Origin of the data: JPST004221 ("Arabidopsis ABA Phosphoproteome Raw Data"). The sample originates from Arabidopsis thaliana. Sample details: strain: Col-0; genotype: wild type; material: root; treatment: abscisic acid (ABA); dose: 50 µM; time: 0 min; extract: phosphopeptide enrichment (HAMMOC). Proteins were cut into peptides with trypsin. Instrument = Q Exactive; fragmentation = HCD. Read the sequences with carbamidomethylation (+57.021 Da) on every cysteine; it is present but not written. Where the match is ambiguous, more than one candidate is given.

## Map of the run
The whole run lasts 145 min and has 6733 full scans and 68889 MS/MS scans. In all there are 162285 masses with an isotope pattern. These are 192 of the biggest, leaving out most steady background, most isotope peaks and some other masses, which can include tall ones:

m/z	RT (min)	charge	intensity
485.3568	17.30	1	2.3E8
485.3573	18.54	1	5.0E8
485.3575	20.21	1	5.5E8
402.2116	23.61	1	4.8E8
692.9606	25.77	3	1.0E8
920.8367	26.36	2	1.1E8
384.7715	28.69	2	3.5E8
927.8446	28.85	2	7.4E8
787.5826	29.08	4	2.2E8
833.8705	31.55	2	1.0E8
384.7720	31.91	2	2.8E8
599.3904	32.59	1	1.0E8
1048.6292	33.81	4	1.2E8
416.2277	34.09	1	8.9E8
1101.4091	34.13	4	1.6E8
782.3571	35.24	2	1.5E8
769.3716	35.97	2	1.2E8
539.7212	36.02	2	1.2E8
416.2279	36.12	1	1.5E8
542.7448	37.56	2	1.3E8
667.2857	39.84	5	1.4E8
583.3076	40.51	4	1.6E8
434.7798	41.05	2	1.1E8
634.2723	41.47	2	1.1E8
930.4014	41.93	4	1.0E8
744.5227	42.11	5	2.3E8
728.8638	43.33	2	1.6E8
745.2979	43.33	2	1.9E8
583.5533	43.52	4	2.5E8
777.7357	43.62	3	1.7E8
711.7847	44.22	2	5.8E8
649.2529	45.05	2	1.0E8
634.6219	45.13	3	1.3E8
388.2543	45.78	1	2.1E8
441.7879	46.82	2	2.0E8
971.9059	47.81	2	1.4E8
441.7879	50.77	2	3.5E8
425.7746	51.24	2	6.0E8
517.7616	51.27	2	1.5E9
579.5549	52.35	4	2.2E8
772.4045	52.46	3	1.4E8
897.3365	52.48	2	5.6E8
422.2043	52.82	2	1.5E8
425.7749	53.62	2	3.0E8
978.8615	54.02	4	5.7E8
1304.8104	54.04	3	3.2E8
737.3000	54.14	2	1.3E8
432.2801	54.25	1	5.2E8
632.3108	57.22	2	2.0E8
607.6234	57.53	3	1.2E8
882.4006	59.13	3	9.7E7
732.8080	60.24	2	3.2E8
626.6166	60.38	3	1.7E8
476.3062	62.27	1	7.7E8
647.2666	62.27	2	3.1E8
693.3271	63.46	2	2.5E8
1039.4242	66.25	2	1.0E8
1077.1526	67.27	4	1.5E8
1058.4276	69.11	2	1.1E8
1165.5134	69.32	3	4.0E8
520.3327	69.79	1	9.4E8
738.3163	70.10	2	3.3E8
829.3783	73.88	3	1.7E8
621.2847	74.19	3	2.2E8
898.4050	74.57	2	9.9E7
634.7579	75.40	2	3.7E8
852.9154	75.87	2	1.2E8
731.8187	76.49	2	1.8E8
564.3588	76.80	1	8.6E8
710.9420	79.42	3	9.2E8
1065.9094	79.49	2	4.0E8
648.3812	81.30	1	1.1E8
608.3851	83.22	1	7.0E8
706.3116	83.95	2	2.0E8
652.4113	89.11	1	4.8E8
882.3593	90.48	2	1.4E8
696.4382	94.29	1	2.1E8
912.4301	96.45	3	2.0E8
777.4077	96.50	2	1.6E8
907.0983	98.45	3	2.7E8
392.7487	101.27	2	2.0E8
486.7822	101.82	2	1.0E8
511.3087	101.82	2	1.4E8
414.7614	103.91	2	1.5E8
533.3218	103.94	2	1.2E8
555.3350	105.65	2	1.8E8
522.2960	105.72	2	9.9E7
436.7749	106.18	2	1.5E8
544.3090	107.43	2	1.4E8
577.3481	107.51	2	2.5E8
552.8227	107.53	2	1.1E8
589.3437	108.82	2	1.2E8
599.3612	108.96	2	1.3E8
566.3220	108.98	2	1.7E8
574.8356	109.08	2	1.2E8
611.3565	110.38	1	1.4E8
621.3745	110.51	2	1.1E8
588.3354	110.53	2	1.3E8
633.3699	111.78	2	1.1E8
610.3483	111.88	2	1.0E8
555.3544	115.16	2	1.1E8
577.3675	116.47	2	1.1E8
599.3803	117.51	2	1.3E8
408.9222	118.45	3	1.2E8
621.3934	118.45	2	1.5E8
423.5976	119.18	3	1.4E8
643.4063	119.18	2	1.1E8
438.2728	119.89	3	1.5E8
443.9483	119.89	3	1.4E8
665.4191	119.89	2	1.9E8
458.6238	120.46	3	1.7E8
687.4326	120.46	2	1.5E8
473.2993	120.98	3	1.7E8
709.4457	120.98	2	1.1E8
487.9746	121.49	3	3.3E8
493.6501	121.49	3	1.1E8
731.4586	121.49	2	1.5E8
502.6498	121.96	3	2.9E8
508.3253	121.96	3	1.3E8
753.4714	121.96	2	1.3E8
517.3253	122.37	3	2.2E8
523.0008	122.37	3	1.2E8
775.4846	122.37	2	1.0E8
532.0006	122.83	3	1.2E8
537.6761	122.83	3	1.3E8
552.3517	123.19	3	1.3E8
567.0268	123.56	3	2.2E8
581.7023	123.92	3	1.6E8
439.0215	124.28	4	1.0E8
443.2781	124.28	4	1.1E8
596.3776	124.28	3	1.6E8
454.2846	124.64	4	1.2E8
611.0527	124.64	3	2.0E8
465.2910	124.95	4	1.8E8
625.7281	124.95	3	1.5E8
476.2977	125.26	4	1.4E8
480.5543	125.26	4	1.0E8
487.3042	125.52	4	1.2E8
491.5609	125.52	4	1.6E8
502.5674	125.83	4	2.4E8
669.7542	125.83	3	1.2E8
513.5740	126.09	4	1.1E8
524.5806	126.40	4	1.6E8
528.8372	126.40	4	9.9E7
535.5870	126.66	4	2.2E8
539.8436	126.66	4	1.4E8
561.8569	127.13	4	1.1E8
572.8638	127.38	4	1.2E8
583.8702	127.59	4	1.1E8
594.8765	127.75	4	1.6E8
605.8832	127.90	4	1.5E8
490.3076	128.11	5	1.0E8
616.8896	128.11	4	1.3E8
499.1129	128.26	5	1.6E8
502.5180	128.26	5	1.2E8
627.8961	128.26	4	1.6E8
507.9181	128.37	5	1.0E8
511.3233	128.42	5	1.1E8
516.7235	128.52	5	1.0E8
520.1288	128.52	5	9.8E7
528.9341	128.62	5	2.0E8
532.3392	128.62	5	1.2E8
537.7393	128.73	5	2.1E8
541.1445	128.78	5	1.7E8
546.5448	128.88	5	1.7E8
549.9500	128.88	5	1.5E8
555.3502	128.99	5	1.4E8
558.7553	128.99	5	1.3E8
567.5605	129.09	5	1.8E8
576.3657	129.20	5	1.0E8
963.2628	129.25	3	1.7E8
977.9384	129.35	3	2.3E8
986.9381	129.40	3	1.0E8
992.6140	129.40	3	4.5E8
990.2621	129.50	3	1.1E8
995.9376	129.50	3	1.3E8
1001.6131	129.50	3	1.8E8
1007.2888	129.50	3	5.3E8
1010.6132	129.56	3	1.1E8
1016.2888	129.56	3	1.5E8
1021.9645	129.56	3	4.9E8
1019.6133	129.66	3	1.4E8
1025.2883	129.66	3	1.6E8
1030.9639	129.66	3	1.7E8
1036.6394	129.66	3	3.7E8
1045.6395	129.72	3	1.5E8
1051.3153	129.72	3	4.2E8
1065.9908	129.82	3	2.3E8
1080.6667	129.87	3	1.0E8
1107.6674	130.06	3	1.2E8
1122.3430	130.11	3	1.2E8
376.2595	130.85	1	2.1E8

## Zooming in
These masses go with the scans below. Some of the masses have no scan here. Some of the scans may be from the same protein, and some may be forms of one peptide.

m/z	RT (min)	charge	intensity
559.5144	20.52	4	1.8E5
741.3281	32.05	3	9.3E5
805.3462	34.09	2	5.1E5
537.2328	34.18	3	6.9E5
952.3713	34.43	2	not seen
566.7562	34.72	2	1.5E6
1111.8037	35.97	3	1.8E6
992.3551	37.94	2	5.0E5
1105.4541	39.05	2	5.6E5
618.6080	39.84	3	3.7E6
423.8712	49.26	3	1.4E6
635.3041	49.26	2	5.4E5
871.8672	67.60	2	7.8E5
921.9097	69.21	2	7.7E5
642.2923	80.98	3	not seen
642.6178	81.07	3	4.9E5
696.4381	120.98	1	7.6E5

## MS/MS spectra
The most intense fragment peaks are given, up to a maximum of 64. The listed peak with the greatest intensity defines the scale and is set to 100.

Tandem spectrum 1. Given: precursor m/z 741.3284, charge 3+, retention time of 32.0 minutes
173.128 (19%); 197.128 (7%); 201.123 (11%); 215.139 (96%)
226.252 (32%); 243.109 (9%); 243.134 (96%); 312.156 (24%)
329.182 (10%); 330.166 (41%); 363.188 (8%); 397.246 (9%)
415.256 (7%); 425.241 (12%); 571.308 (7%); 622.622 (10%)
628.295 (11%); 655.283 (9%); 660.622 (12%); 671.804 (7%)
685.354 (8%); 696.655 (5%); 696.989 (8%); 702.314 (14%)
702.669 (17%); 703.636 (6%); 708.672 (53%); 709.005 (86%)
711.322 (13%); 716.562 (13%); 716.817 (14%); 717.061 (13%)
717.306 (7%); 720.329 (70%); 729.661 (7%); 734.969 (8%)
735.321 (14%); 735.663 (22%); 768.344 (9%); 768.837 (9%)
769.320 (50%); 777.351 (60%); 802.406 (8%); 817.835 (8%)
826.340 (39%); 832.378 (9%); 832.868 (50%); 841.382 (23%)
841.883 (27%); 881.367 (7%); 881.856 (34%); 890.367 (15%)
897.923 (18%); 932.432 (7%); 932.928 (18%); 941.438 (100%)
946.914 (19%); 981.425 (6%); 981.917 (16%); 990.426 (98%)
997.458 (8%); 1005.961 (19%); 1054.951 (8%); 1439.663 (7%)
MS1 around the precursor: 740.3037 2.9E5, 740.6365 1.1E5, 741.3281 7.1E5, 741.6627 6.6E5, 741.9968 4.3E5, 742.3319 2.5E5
Peptide: LESLQNPSSNHDDRVS(+79.97)SEK, 0.75 or LESLQNPSS(+79.97)NHDDRVSSEK, 0.15 or LESLQNPSSNHDDRVSS(+79.97)EK, 0.05
From: Protein PARALOG OF AIPP2 (PAIPP2, F4KE59)
Fragment assignments (first sequence): y3 363.188; y13++ 769.320; y14++ 826.340; y15++ 890.367; y16++ 946.914; y17++ 990.426; y17+++ 660.622; y18++ 1054.951; y18+++ 703.636; b2 243.134; b3 330.166; b5 571.308; b6 685.354; y7-H3PO4 802.406; y11-H3PO4++ 628.295; y12-H3PO4++ 671.804; y13-H3PO4 1439.663; y13-H3PO4++ 720.329; y14-H3PO4++ 777.351; y14-NH3++ 817.835; y15-H3PO4++ 841.382; y15-H2O++ 881.367; y15-NH3++ 881.856; y16-H3PO4++ 897.923; y17-H3PO4++ 941.438; y17-H2O++ 981.425; y17-NH3++ 981.917; y18-H3PO4++ 1005.961; b3-H2O 312.156; b4-H2O 425.241; a2 215.139; precursor-H3PO4+++ 708.672; precursor-H2O+++ 735.321; precursor-NH3+++ 735.663; internal-SL-CO 173.128; internal-SL 201.123; internal-QN 243.109; internal-SLQ 329.182; precursor-H3PO4+++ isotope 709.005; y15-H3PO4++ isotope 841.883

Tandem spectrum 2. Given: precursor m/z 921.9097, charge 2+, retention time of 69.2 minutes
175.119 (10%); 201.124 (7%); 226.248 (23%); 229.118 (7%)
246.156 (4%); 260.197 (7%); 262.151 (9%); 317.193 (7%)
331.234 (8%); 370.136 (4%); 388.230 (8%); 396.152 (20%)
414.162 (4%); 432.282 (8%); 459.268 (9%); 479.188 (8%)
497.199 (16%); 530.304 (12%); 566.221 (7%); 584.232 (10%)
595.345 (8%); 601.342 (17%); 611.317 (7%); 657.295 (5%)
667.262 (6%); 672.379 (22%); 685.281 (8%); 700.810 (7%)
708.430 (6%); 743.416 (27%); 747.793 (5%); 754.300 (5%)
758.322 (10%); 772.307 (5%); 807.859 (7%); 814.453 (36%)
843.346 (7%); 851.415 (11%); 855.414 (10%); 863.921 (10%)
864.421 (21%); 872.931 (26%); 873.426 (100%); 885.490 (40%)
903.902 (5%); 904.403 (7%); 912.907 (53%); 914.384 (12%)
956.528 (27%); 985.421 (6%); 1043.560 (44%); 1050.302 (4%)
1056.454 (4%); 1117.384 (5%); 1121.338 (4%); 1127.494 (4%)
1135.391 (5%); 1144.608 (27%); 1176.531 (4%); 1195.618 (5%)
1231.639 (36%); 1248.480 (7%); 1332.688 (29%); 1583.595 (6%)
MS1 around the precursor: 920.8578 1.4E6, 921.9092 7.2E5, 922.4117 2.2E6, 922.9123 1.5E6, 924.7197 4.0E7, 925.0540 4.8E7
Peptide: EVVDSHS(+79.97)DADIYTALK, 0.98
From: GBF-interacting protein 1 N-terminal domain-containing protein (Q9LVK1)
Fragment assignments: y2 260.197; y3 331.234; y4 432.282; y5 595.345; y6 708.430; y11++ 657.295; y12++ 700.810; y13++ 758.322; y14++ 807.859; b2 229.118; b10 1135.391; b11 1248.480; b10-H2O 1117.384; b13-H2O++ 747.793; a2 201.124; precursor-H3PO4++ 872.931; precursor-H2O++ 912.907

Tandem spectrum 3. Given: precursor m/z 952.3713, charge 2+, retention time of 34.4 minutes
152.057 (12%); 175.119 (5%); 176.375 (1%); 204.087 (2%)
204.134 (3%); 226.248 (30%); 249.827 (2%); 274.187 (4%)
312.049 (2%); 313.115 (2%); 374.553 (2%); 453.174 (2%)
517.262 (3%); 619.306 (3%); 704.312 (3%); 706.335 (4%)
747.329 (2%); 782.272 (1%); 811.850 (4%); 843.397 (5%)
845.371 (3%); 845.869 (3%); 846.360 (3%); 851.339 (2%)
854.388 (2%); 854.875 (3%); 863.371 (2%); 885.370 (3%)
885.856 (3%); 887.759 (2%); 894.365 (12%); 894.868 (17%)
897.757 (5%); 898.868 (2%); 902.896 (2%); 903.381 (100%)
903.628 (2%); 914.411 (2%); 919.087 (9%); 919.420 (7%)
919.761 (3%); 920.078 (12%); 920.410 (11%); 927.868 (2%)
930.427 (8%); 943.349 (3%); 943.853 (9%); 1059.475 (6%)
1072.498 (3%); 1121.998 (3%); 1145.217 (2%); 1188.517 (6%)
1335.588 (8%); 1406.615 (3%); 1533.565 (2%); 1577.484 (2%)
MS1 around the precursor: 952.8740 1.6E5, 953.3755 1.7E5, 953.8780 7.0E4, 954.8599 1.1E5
Peptide: NS(+79.97)ESAFEESHSSEEVR, 0.99
From: GBF-interacting protein 1 N-terminal domain-containing protein (Q9LVK1)
Fragment assignments: y1 175.119; y2 274.187; y5 619.306; y6 706.335; y7 843.397; y8 930.427; y9 1059.475; y10 1188.517; y11 1335.588; y12 1406.615; y13++ 747.329; y14++ 811.850; y15-H3PO4++ 846.360; b3-H3PO4 313.115; precursor-H3PO4++ 903.381; precursor-NH3++ 943.853

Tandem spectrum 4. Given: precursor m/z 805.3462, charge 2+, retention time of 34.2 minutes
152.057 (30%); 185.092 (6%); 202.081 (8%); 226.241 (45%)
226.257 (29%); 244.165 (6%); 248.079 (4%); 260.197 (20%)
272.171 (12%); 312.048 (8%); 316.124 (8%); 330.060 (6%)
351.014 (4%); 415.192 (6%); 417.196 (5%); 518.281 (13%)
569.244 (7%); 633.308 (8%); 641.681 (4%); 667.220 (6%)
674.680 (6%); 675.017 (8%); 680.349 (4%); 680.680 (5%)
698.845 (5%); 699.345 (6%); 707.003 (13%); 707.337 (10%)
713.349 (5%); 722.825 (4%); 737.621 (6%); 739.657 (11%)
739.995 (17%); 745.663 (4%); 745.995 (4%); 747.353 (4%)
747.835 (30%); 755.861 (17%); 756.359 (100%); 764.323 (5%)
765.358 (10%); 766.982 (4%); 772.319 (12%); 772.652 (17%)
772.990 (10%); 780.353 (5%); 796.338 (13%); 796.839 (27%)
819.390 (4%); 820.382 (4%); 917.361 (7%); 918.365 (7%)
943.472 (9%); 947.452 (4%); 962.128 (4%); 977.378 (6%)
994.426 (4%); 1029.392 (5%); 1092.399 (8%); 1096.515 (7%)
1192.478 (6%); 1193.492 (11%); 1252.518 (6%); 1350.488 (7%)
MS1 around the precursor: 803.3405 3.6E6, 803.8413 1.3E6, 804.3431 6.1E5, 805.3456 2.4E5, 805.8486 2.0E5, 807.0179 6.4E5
Peptide: DNRS(+79.97)NPNVDEELK, 0.98
From: GBF-interacting protein 1 N-terminal domain-containing protein (Q9LVK1)
Fragment assignments: y2 260.197; y4 518.281; y5 633.308; y8 943.472; y12++ 747.835; b5 667.220; b8 977.378; b9 1092.399; b11 1350.488; y12-H3PO4++ 698.845; b5-H3PO4 569.244; b9-H3PO4 994.426; b11-H3PO4 1252.518; a2 202.081; precursor-H3PO4++ 756.359; precursor-H2O++ 796.338; precursor-NH3++ 796.839; y12-H3PO4++ isotope 699.345

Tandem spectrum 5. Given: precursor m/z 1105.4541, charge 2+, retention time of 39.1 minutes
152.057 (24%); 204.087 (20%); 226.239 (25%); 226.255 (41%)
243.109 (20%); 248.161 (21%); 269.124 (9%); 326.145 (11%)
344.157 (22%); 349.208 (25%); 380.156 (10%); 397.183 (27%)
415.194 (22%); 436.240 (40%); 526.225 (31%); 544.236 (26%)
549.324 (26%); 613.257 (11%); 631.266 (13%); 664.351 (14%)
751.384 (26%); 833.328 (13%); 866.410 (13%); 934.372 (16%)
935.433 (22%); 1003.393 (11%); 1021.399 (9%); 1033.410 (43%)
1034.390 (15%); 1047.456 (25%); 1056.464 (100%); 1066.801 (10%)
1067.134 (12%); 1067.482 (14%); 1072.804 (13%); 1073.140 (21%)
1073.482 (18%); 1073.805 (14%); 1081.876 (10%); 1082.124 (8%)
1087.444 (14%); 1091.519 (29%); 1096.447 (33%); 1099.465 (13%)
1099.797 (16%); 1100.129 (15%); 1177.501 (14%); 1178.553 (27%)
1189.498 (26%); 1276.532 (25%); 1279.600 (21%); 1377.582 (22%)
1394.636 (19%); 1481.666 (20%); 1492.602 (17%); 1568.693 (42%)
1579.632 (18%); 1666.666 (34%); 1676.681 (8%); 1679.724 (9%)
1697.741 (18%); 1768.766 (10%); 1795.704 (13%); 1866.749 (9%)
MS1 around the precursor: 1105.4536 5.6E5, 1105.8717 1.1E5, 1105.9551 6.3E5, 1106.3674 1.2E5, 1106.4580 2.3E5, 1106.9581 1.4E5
Peptide: GGQTAESSDTSGVS(+79.97)DSDLSTTK, 0.98
From: Protein PARALOG OF AIPP2 (PAIPP2, F4KE59)
Fragment assignments: y2 248.161; y3 349.208; y4 436.240; y5 549.324; y6 664.351; y7 751.384; y8 866.410; y9 1033.410; y11 1189.498; y12 1276.532; y13 1377.582; y14 1492.602; y15 1579.632; y16 1666.666; y17 1795.704; y18 1866.749; b3 243.109; b4 344.157; b5 415.194; b6 544.236; b7 631.266; b9 833.328; b10 934.372; b11 1021.399; b13 1177.501; y9-H3PO4 935.433; y11-H3PO4 1091.519; y12-H3PO4 1178.553; y13-H3PO4 1279.600; y14-H3PO4 1394.636; y15-H3PO4 1481.666; y16-H3PO4 1568.693; y17-H3PO4 1697.741; y18-H3PO4 1768.766; b4-H2O 326.145; b5-H2O 397.183; b6-H2O 526.225; b7-H2O 613.257; b11-H2O 1003.393; b18-H3PO4 1676.681; precursor-H3PO4++ 1056.464; precursor-H2O++ 1096.447

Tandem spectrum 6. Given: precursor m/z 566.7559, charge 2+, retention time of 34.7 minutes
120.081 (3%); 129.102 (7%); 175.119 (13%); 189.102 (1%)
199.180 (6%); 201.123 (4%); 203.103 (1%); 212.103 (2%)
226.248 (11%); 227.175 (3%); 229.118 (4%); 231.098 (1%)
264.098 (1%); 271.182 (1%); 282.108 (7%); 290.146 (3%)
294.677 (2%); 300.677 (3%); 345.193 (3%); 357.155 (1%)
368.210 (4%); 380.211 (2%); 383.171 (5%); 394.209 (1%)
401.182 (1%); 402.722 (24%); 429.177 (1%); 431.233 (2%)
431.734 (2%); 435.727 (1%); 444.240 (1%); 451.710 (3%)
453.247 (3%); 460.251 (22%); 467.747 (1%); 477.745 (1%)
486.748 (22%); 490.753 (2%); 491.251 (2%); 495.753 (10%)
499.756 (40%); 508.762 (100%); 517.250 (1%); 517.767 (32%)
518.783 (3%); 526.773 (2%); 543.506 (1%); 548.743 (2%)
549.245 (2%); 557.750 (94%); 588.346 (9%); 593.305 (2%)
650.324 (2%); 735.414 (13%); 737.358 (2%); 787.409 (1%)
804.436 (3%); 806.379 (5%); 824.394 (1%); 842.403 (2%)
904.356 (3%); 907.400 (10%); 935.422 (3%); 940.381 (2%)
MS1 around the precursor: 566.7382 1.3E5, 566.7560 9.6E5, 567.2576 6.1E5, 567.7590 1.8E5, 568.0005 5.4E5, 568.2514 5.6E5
Peptide: ETS(+79.97)FKGLDR, 0.99
From: Protein PARALOG OF AIPP2 (PAIPP2, F4KE59)
Fragment assignments: y1 175.119; y2 290.146; y4 460.251; y5 588.346; y5++ 294.677; y6 735.414; y6++ 368.210; y7++ 451.710; b2 231.098; y7-H3PO4 804.436; y7-H3PO4++ 402.722; y8-H3PO4++ 453.247; b8-H2O 940.381; a2 203.103; precursor-H3PO4++ 517.767; precursor-H2O++ 557.750; internal-LD-CO 201.123; internal-LD 229.118; Imm-F 120.081

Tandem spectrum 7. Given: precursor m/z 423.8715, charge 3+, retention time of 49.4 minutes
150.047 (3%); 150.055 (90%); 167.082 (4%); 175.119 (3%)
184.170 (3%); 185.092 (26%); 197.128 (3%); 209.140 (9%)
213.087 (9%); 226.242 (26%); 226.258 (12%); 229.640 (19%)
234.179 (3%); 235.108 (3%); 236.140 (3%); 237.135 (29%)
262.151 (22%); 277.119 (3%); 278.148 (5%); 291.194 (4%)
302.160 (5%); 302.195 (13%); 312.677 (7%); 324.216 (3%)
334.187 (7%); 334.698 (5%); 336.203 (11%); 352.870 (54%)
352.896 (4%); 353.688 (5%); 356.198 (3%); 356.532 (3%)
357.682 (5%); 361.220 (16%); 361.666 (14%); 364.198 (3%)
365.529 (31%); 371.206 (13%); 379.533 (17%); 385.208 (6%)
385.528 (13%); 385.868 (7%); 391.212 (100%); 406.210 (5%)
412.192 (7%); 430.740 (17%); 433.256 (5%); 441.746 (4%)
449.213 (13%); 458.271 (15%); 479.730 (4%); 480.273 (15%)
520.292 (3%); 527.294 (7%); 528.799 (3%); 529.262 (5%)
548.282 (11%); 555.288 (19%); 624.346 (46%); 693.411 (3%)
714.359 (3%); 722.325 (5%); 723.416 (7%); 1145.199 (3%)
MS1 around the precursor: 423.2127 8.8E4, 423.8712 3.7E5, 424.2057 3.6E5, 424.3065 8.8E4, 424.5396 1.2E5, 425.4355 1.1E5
Peptide: DPVHVPS(+79.97)PVSR, 0.99
From: GBF-interacting protein 1 N-terminal domain-containing protein (Q9LVK1)
Fragment assignments: y1 175.119; y2 262.151; y3 361.220; y4 458.271; y4++ 229.640; y6 722.325; y6++ 361.666; y8++ 479.730; y9++ 529.262; y10+++ 385.528; b2 213.087; b4 449.213; b5 548.282; y5-H3PO4 527.294; y6-H3PO4 624.346; y6-H3PO4++ 312.677; y7-H3PO4 723.416; y8-H3PO4++ 430.740; y9-H3PO4++ 480.273; y10-H3PO4++ 528.799; b7-H3PO4 714.359; b7-H3PO4++ 357.682; b8-H3PO4++ 406.210; a2 185.092; a5 520.292; precursor-H3PO4+++ 391.212; internal-PV 197.128; internal-VH-CO 209.140; internal-VH 237.135; internal-PVH 334.187; internal-VHV 336.203; internal-PVHV 433.256

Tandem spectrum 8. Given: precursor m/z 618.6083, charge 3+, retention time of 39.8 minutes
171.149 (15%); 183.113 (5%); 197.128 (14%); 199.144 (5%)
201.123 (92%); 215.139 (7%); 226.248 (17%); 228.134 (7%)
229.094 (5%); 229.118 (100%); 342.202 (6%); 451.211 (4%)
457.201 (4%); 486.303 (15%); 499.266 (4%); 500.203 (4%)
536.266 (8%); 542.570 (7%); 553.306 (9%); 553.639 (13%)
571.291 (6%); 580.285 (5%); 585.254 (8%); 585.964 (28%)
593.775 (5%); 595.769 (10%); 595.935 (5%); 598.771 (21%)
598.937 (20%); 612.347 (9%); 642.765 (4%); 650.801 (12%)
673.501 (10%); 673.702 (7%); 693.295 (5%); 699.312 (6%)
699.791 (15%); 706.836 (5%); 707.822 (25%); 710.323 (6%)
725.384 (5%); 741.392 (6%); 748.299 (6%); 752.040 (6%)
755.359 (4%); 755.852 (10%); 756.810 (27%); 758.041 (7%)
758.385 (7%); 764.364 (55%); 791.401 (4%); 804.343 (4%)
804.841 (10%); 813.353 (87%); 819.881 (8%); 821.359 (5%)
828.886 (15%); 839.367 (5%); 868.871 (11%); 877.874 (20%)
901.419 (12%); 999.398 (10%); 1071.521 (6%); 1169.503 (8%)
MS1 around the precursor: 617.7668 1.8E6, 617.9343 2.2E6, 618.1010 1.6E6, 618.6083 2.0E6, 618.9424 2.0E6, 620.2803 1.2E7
Peptide: VELNNDGLCEGS(+79.97)PNKK, 0.99
From: Protein PARALOG OF AIPP2 (PAIPP2, F4KE59)
Fragment assignments: y4 486.303; y6 710.323; y7 839.367; y8 999.398; y8++ 500.203; y10 1169.503; y10++ 585.254; y11++ 642.765; y12++ 699.791; y13++ 756.810; y14++ 813.353; y14+++ 542.570; y15++ 877.874; b2 229.118; b3 342.202; y6-H3PO4 612.347; y6-NH3 693.295; y7-H3PO4 741.392; y7-H2O 821.359; y8-H3PO4 901.419; y8-H3PO4++ 451.211; y10-H3PO4 1071.521; y10-H3PO4++ 536.266; y11-H3PO4++ 593.775; y12-H3PO4++ 650.801; y13-H3PO4++ 707.822; y13-NH3++ 748.299; y14-H3PO4++ 764.364; y14-H2O++ 804.343; y14-NH3++ 804.841; y15-H3PO4++ 828.886; y15-H2O++ 868.871; a2 201.123; internal-LN 228.134; internal-NN 229.094; internal-LNND 457.201

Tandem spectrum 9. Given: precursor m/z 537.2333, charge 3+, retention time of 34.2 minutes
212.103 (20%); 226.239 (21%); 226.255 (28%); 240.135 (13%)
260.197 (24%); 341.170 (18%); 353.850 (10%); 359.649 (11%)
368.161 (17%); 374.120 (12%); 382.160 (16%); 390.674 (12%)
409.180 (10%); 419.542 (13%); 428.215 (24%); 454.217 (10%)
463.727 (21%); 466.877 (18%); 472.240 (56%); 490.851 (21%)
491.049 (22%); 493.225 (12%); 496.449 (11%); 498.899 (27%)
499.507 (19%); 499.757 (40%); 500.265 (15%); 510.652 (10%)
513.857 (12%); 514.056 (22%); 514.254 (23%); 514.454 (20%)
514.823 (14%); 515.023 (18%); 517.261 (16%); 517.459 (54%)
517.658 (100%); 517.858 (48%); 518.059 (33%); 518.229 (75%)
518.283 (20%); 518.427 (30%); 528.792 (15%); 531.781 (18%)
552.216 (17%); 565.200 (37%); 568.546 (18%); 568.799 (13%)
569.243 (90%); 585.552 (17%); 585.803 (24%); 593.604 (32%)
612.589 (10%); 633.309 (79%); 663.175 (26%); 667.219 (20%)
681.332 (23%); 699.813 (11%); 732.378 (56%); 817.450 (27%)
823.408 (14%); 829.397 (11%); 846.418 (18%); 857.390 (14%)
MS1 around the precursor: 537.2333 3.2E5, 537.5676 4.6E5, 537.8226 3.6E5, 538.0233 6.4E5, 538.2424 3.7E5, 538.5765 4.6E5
The same neutral mass as scan 4, in a different charge state and at about the same time. Shared peaks include scan 4's b5, y2, y4 and y5.
Peptide: DNRS(+79.97)NPNVDEELK, 0.99
From: GBF-interacting protein 1 N-terminal domain-containing protein (Q9LVK1)
Fragment assignments: y2 260.197; y4 518.283; y5 633.309; y6 732.378; y7 846.418; y8++ 472.240; b5 667.219; y7-NH3 829.397; y8-NH3++ 463.727; b5-H3PO4 569.243; b7-H3PO4++ 390.674; internal-DEE 374.120

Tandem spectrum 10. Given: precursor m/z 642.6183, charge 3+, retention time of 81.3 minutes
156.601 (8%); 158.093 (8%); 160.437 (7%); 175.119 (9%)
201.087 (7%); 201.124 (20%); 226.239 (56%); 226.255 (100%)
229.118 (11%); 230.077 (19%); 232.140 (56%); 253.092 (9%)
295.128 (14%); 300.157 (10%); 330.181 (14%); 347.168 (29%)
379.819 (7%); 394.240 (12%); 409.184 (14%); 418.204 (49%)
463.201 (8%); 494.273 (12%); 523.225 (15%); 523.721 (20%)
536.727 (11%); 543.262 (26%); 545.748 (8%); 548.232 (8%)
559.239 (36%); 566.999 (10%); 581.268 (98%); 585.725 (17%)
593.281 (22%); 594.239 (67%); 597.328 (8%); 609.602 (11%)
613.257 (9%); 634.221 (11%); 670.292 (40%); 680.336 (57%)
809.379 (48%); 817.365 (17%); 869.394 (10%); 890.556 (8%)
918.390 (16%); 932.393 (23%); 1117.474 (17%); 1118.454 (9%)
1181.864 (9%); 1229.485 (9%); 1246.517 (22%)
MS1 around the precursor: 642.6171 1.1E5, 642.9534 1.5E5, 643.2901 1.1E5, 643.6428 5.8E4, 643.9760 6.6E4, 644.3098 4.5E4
Peptide: DHGVNFFDNAEVYAN(+0.98)GR, 0.99
From: Probable voltage-gated potassium channel subunit beta (KAB1, O23016)
Fragment assignments: y1 175.119; y2 232.140; y3 347.168; y4 418.204; y5 581.268; y6 680.336; y7 809.379; b2 253.092; b4 409.184; b5 523.225; b6 670.292; b7 817.365; b8 932.393; b9++ 523.721; b10 1117.474; b10++ 559.239; b11 1246.517; y1-NH3 158.093; b11-NH3 1229.485; internal-AE 201.087; internal-EV-CO 201.124; internal-EV 229.118; internal-DN 230.077; internal-AEV 300.157

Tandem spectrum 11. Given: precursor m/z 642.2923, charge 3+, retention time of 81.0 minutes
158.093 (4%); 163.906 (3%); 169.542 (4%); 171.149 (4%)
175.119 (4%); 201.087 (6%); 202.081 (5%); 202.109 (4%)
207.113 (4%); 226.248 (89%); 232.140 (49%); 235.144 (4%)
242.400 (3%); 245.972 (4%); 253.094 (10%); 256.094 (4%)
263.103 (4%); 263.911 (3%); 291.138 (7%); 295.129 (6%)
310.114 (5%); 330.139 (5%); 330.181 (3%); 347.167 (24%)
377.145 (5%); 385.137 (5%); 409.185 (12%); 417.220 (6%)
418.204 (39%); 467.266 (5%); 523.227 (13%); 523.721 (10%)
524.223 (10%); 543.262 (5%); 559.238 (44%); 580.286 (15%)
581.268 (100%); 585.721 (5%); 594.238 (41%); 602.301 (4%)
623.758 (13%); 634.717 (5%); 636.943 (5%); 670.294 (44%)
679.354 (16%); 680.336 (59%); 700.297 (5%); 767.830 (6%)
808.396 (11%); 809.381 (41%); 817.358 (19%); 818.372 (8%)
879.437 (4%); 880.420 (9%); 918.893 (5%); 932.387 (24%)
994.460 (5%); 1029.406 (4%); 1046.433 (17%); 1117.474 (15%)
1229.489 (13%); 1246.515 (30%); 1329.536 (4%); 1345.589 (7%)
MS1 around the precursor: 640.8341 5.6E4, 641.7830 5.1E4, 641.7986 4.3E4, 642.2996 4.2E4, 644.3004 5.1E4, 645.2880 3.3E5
Compared with scan 10, the neutral mass is about 0.98 Da lighter. Recurring here: that scan's b7, b8, b9++, b10, b10++, b11, y1 and y2. Moved by the same mass: that scan's y4 to 417.220, y5 to 580.286, y6 to 679.354, y7 to 808.396.
Peptide: DHGVNFFDNAEVYANGR, 0.99
From: Probable voltage-gated potassium channel subunit beta (KAB1, O23016)
Fragment assignments: y1 175.119; y2 232.140; y4 417.220; y5 580.286; y6 679.354; y7 808.396; y8 879.437; b2 253.094; b3 310.114; b4 409.185; b5 523.227; b6 670.294; b7 817.358; b8 932.387; b9 1046.433; b9++ 523.721; b10 1117.474; b10++ 559.238; b11 1246.515; b11++ 623.758; b12 1345.589; y1-NH3 158.093; b9-NH3 1029.406; b11-NH3 1229.489; internal-AE 201.087; internal-FD 263.103; internal-FDN 377.145; b9++ isotope 524.223

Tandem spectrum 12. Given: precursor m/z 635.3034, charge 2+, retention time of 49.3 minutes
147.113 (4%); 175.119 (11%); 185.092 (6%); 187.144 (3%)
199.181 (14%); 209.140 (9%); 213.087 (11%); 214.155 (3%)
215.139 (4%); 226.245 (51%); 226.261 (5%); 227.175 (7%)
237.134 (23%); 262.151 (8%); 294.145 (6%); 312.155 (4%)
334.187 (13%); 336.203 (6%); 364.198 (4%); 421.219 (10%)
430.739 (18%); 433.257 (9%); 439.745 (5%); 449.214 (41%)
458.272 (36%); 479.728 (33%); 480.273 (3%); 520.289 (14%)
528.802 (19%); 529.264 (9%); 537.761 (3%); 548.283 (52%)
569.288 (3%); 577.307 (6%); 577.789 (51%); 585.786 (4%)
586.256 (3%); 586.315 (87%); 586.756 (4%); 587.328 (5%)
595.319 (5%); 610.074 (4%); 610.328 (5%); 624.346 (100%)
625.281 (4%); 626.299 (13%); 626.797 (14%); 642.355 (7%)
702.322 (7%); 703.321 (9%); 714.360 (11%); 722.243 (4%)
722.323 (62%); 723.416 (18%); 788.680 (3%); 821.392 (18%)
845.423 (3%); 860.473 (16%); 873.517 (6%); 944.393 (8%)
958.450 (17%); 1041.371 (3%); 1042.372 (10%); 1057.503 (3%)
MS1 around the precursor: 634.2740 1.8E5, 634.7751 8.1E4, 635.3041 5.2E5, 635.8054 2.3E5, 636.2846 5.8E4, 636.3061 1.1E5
The same neutral mass as scan 7, in a different charge state and at about the same time. The peaks in common include that scan's b4, b5, y1, y2, y4, y6, y8++ and y9++.
Peptide: DPVHVPS(+79.97)PVSR, 0.99
From: GBF-interacting protein 1 N-terminal domain-containing protein (Q9LVK1)
Fragment assignments: y1 175.119; y2 262.151; y4 458.272; y6 722.323; y7 821.392; y8 958.450; y8++ 479.728; y9++ 529.264; y10++ 577.789; b2 213.087; b3 312.155; b4 449.214; b5 548.283; y6-H3PO4 624.346; y7-H3PO4 723.416; y8-H3PO4 860.473; y8-H3PO4++ 430.739; y9-H3PO4++ 480.273; y10-H3PO4++ 528.802; b3-H2O 294.145; b7-H3PO4 714.360; a2 185.092; a4 421.219; a5 520.289; precursor-H3PO4++ 586.315; precursor-H2O++ 626.299; internal-VH-CO 209.140; internal-VH 237.134; internal-PVH 334.187; internal-VHV 336.203; internal-PVHV 433.257; precursor-H2O++ isotope 626.797

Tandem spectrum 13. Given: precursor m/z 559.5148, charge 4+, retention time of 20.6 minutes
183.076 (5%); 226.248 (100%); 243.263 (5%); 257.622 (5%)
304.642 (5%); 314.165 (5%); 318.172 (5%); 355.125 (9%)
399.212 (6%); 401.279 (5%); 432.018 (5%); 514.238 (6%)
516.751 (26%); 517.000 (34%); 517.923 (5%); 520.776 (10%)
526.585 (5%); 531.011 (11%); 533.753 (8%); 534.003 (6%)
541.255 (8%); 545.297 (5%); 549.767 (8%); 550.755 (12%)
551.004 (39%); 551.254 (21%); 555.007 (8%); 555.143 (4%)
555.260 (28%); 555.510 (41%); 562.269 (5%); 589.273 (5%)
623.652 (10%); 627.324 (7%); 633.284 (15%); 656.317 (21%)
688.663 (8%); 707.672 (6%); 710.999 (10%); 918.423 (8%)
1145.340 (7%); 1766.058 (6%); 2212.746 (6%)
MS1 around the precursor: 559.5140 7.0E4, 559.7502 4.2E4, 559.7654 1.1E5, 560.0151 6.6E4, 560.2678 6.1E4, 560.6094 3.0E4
Peptide: NGPPNAHRPSS(+79.97)PTSKIDHSR, 0.70 or NGPPNAHRPS(+79.97)SPTSKIDHSR, 0.15
From: GBF-interacting protein 1 N-terminal domain-containing protein (Q9LVK1)
Fragment assignments (first sequence): y3 399.212; y4 514.238; y4++ 257.622; y5 627.324; y5++ 314.165; y9++ 520.776; y14+++ 562.269; y17+++ 656.317; y18+++ 688.663; y18++++ 516.751; y19+++ 707.672; b6 551.254; precursor-H2O++++ 555.007; precursor-NH3++++ 555.260; y18++++ isotope 517.000; precursor-NH3++++ isotope 555.510

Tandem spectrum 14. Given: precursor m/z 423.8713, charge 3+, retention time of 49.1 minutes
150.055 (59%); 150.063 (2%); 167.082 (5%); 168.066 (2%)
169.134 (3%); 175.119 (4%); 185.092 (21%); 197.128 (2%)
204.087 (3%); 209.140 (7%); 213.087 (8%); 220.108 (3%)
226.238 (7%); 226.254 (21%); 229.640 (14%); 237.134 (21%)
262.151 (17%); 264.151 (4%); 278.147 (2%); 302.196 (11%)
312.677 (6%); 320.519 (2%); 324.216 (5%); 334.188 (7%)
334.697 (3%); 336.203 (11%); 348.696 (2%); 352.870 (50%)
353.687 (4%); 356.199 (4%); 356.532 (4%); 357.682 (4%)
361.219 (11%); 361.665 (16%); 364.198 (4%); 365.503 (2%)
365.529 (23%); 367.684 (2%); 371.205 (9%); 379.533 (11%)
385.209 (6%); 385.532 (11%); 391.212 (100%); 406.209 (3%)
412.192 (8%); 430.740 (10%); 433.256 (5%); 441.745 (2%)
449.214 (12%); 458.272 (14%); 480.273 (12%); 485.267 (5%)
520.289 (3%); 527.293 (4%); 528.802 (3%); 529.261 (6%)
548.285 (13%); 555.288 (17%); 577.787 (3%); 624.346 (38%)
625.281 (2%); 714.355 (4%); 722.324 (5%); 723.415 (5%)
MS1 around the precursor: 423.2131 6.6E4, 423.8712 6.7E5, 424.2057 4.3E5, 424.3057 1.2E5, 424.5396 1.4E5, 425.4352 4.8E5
The same neutral mass as scan 12, in a different charge state and at about the same time. The peaks in common include that scan's b4, b5, y1, y2, y4, y6, y9++ and y10++.
Peptide: DPVHVPS(+79.97)PVSR, 0.99
From: GBF-interacting protein 1 N-terminal domain-containing protein (Q9LVK1)
Fragment assignments: y1 175.119; y2 262.151; y3 361.219; y4 458.272; y4++ 229.640; y6 722.324; y6++ 361.665; y9++ 529.261; y10++ 577.787; b2 213.087; b4 449.214; b5 548.285; y5-H3PO4 527.293; y5-H3PO4++ 264.151; y6-H3PO4 624.346; y6-H3PO4++ 312.677; y7-H3PO4 723.415; y8-H3PO4++ 430.740; y9-H3PO4++ 480.273; y10-H3PO4++ 528.802; b7-H3PO4 714.355; b7-H3PO4++ 357.682; b8-H3PO4++ 406.209; a2 185.092; a5 520.289; precursor-H3PO4+++ 391.212; internal-PV-CO 169.134; internal-PV 197.128; internal-VH-CO 209.140; internal-VH 237.134; internal-PVH 334.188; internal-VHV 336.203; internal-PVHV 433.256

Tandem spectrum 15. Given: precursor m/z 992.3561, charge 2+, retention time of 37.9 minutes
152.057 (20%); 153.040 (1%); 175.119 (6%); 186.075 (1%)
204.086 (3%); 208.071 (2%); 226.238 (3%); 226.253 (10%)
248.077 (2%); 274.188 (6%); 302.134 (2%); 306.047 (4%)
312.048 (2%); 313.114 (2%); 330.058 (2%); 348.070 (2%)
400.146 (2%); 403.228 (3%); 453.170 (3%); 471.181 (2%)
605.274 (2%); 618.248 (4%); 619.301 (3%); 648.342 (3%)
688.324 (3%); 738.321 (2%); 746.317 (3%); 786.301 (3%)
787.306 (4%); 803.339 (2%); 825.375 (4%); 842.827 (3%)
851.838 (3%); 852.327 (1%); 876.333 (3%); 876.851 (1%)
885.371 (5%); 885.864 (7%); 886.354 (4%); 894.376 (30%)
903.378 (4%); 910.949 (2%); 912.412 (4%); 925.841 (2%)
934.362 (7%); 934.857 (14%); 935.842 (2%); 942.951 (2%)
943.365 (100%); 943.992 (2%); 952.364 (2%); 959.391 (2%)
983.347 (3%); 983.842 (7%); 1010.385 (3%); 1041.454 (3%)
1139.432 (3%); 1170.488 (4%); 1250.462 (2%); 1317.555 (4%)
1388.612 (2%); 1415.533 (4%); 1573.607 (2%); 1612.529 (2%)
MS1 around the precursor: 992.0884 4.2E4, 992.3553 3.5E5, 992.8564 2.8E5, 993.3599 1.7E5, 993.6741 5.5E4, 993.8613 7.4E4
Against scan 3, the neutral mass is about 79.97 Da heavier. Recurring here: that scan's y1, y2 and y5. Shifted by that mass, divided by the ion's charge: scan 3's y6 to 786.301, y8 to 1010.385, y9 to 1139.432, y11 to 1415.533, y13++ to 787.306.
Peptide: NS(+79.97)ESAFEESHS(+79.97)SEEVR, 0.90 or NS(+79.97)ESAFEESHSS(+79.97)EEVR, 0.05
From: GBF-interacting protein 1 N-terminal domain-containing protein (Q9LVK1)
Fragment assignments (first sequence): y1 175.119; y2 274.188; y3 403.228; y5 619.301; y6 786.301; y8 1010.385; y9 1139.432; y11 1415.533; y13 1573.607; y13++ 787.306; y14++ 851.838; y6-H3PO4 688.324; y7-H3PO4 825.375; y8-H3PO4 912.412; y9-H3PO4 1041.454; y10-H3PO4 1170.488; y10-H2O 1250.462; y11-H3PO4 1317.555; y12-H3PO4 1388.612; y13-H3PO4++ 738.321; y14-H2O++ 842.827; y15-H3PO4++ 886.354; b3-H3PO4 313.114; b4-H3PO4 400.146; b5-H3PO4 471.181; b6-H3PO4 618.248; b8-H3PO4 876.333; b14-H3PO4 1612.529; precursor-H3PO4++ 943.365; precursor-H2O++ 983.347; precursor-NH3++ 983.842

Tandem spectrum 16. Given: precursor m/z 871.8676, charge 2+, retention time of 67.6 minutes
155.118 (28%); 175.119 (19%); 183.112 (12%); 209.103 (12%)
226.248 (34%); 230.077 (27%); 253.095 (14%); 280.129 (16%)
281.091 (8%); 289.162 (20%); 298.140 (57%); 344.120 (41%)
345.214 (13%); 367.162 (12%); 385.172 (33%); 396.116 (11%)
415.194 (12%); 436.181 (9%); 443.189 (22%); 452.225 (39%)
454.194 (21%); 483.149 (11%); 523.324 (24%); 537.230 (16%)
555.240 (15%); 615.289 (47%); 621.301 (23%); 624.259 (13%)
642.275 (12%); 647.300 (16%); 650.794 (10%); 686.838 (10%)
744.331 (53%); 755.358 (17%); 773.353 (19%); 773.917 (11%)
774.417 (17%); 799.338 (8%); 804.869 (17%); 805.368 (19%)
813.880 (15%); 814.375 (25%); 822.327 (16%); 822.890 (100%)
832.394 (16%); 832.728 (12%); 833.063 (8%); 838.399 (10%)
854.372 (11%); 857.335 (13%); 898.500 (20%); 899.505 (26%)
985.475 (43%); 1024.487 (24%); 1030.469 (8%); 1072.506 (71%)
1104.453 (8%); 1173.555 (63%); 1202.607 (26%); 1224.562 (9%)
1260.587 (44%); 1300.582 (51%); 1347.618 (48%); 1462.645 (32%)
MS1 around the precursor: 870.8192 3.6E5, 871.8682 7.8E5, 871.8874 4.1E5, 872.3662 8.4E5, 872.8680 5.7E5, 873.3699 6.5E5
Peptide: S(+79.97)IDSSTSLQEYYNR, 0.99
From: Man1-Src1p-carboxy-terminal domain protein (At5g46560, F4KHI7)
Fragment assignments: y1 175.119; y2 289.162; y3 452.225; y4 615.289; y5 744.331; y7 985.475; y8 1072.506; y9 1173.555; y10 1260.587; y11 1347.618; y12 1462.645; b2 281.091; b3 396.116; b4 483.149; y6-H2O 854.372; b2-H3PO4 183.112; b3-H3PO4 298.140; b4-H3PO4 385.172; b10-H3PO4 1030.469; a2 253.095

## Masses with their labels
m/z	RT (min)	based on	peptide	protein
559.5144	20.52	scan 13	NGPPNAHRPSS(+79.97)PTSKIDHSR (site uncertain)	GBF-interacting protein 1 N-terminal domain-containing protein (Q9LVK1)
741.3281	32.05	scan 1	LESLQNPSSNHDDRVS(+79.97)SEK (site uncertain)	PAIPP2
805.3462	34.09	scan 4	DNRS(+79.97)NPNVDEELK	GBF-interacting protein 1 N-terminal domain-containing protein (Q9LVK1)
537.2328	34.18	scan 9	DNRS(+79.97)NPNVDEELK	GBF-interacting protein 1 N-terminal domain-containing protein (Q9LVK1)
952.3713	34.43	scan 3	NS(+79.97)ESAFEESHSSEEVR	GBF-interacting protein 1 N-terminal domain-containing protein (Q9LVK1)
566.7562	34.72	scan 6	ETS(+79.97)FKGLDR	PAIPP2
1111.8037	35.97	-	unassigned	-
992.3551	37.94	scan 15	NS(+79.97)ESAFEESHS(+79.97)SEEVR (site uncertain)	GBF-interacting protein 1 N-terminal domain-containing protein (Q9LVK1)
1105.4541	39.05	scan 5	GGQTAESSDTSGVS(+79.97)DSDLSTTK	PAIPP2
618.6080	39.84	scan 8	VELNNDGLCEGS(+79.97)PNKK	PAIPP2
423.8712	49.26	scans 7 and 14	DPVHVPS(+79.97)PVSR	GBF-interacting protein 1 N-terminal domain-containing protein (Q9LVK1)
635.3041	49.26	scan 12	DPVHVPS(+79.97)PVSR	GBF-interacting protein 1 N-terminal domain-containing protein (Q9LVK1)
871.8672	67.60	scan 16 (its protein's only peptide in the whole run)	S(+79.97)IDSSTSLQEYYNR	Man1-Src1p-carboxy-terminal domain protein (F4KHI7) (rests on one peptide)
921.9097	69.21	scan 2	EVVDSHS(+79.97)DADIYTALK	GBF-interacting protein 1 N-terminal domain-containing protein (Q9LVK1)
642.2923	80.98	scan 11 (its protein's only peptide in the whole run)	DHGVNFFDNAEVYANGR	KAB1 (rests on one peptide)
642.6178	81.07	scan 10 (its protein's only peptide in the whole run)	DHGVNFFDNAEVYAN(+0.98)GR	KAB1 (rests on one peptide)
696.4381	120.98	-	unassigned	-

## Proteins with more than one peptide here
- Scans 1, 5, 6 and 8: 4 peptides of Protein PARALOG OF AIPP2 (PAIPP2, F4KE59). These scans cover residues 204-222, 397-405, 673-694 and 1148-1163 of its 1311 residues.
- Scans 2, 3, 4, 7, 9, 12, 13, 14 and 15: 5 peptides of GBF-interacting protein 1 N-terminal domain-containing protein (Q9LVK1). These scans cover residues 28-43, 142-154, 240-250, 291-310 and 445-460 of its 870 residues.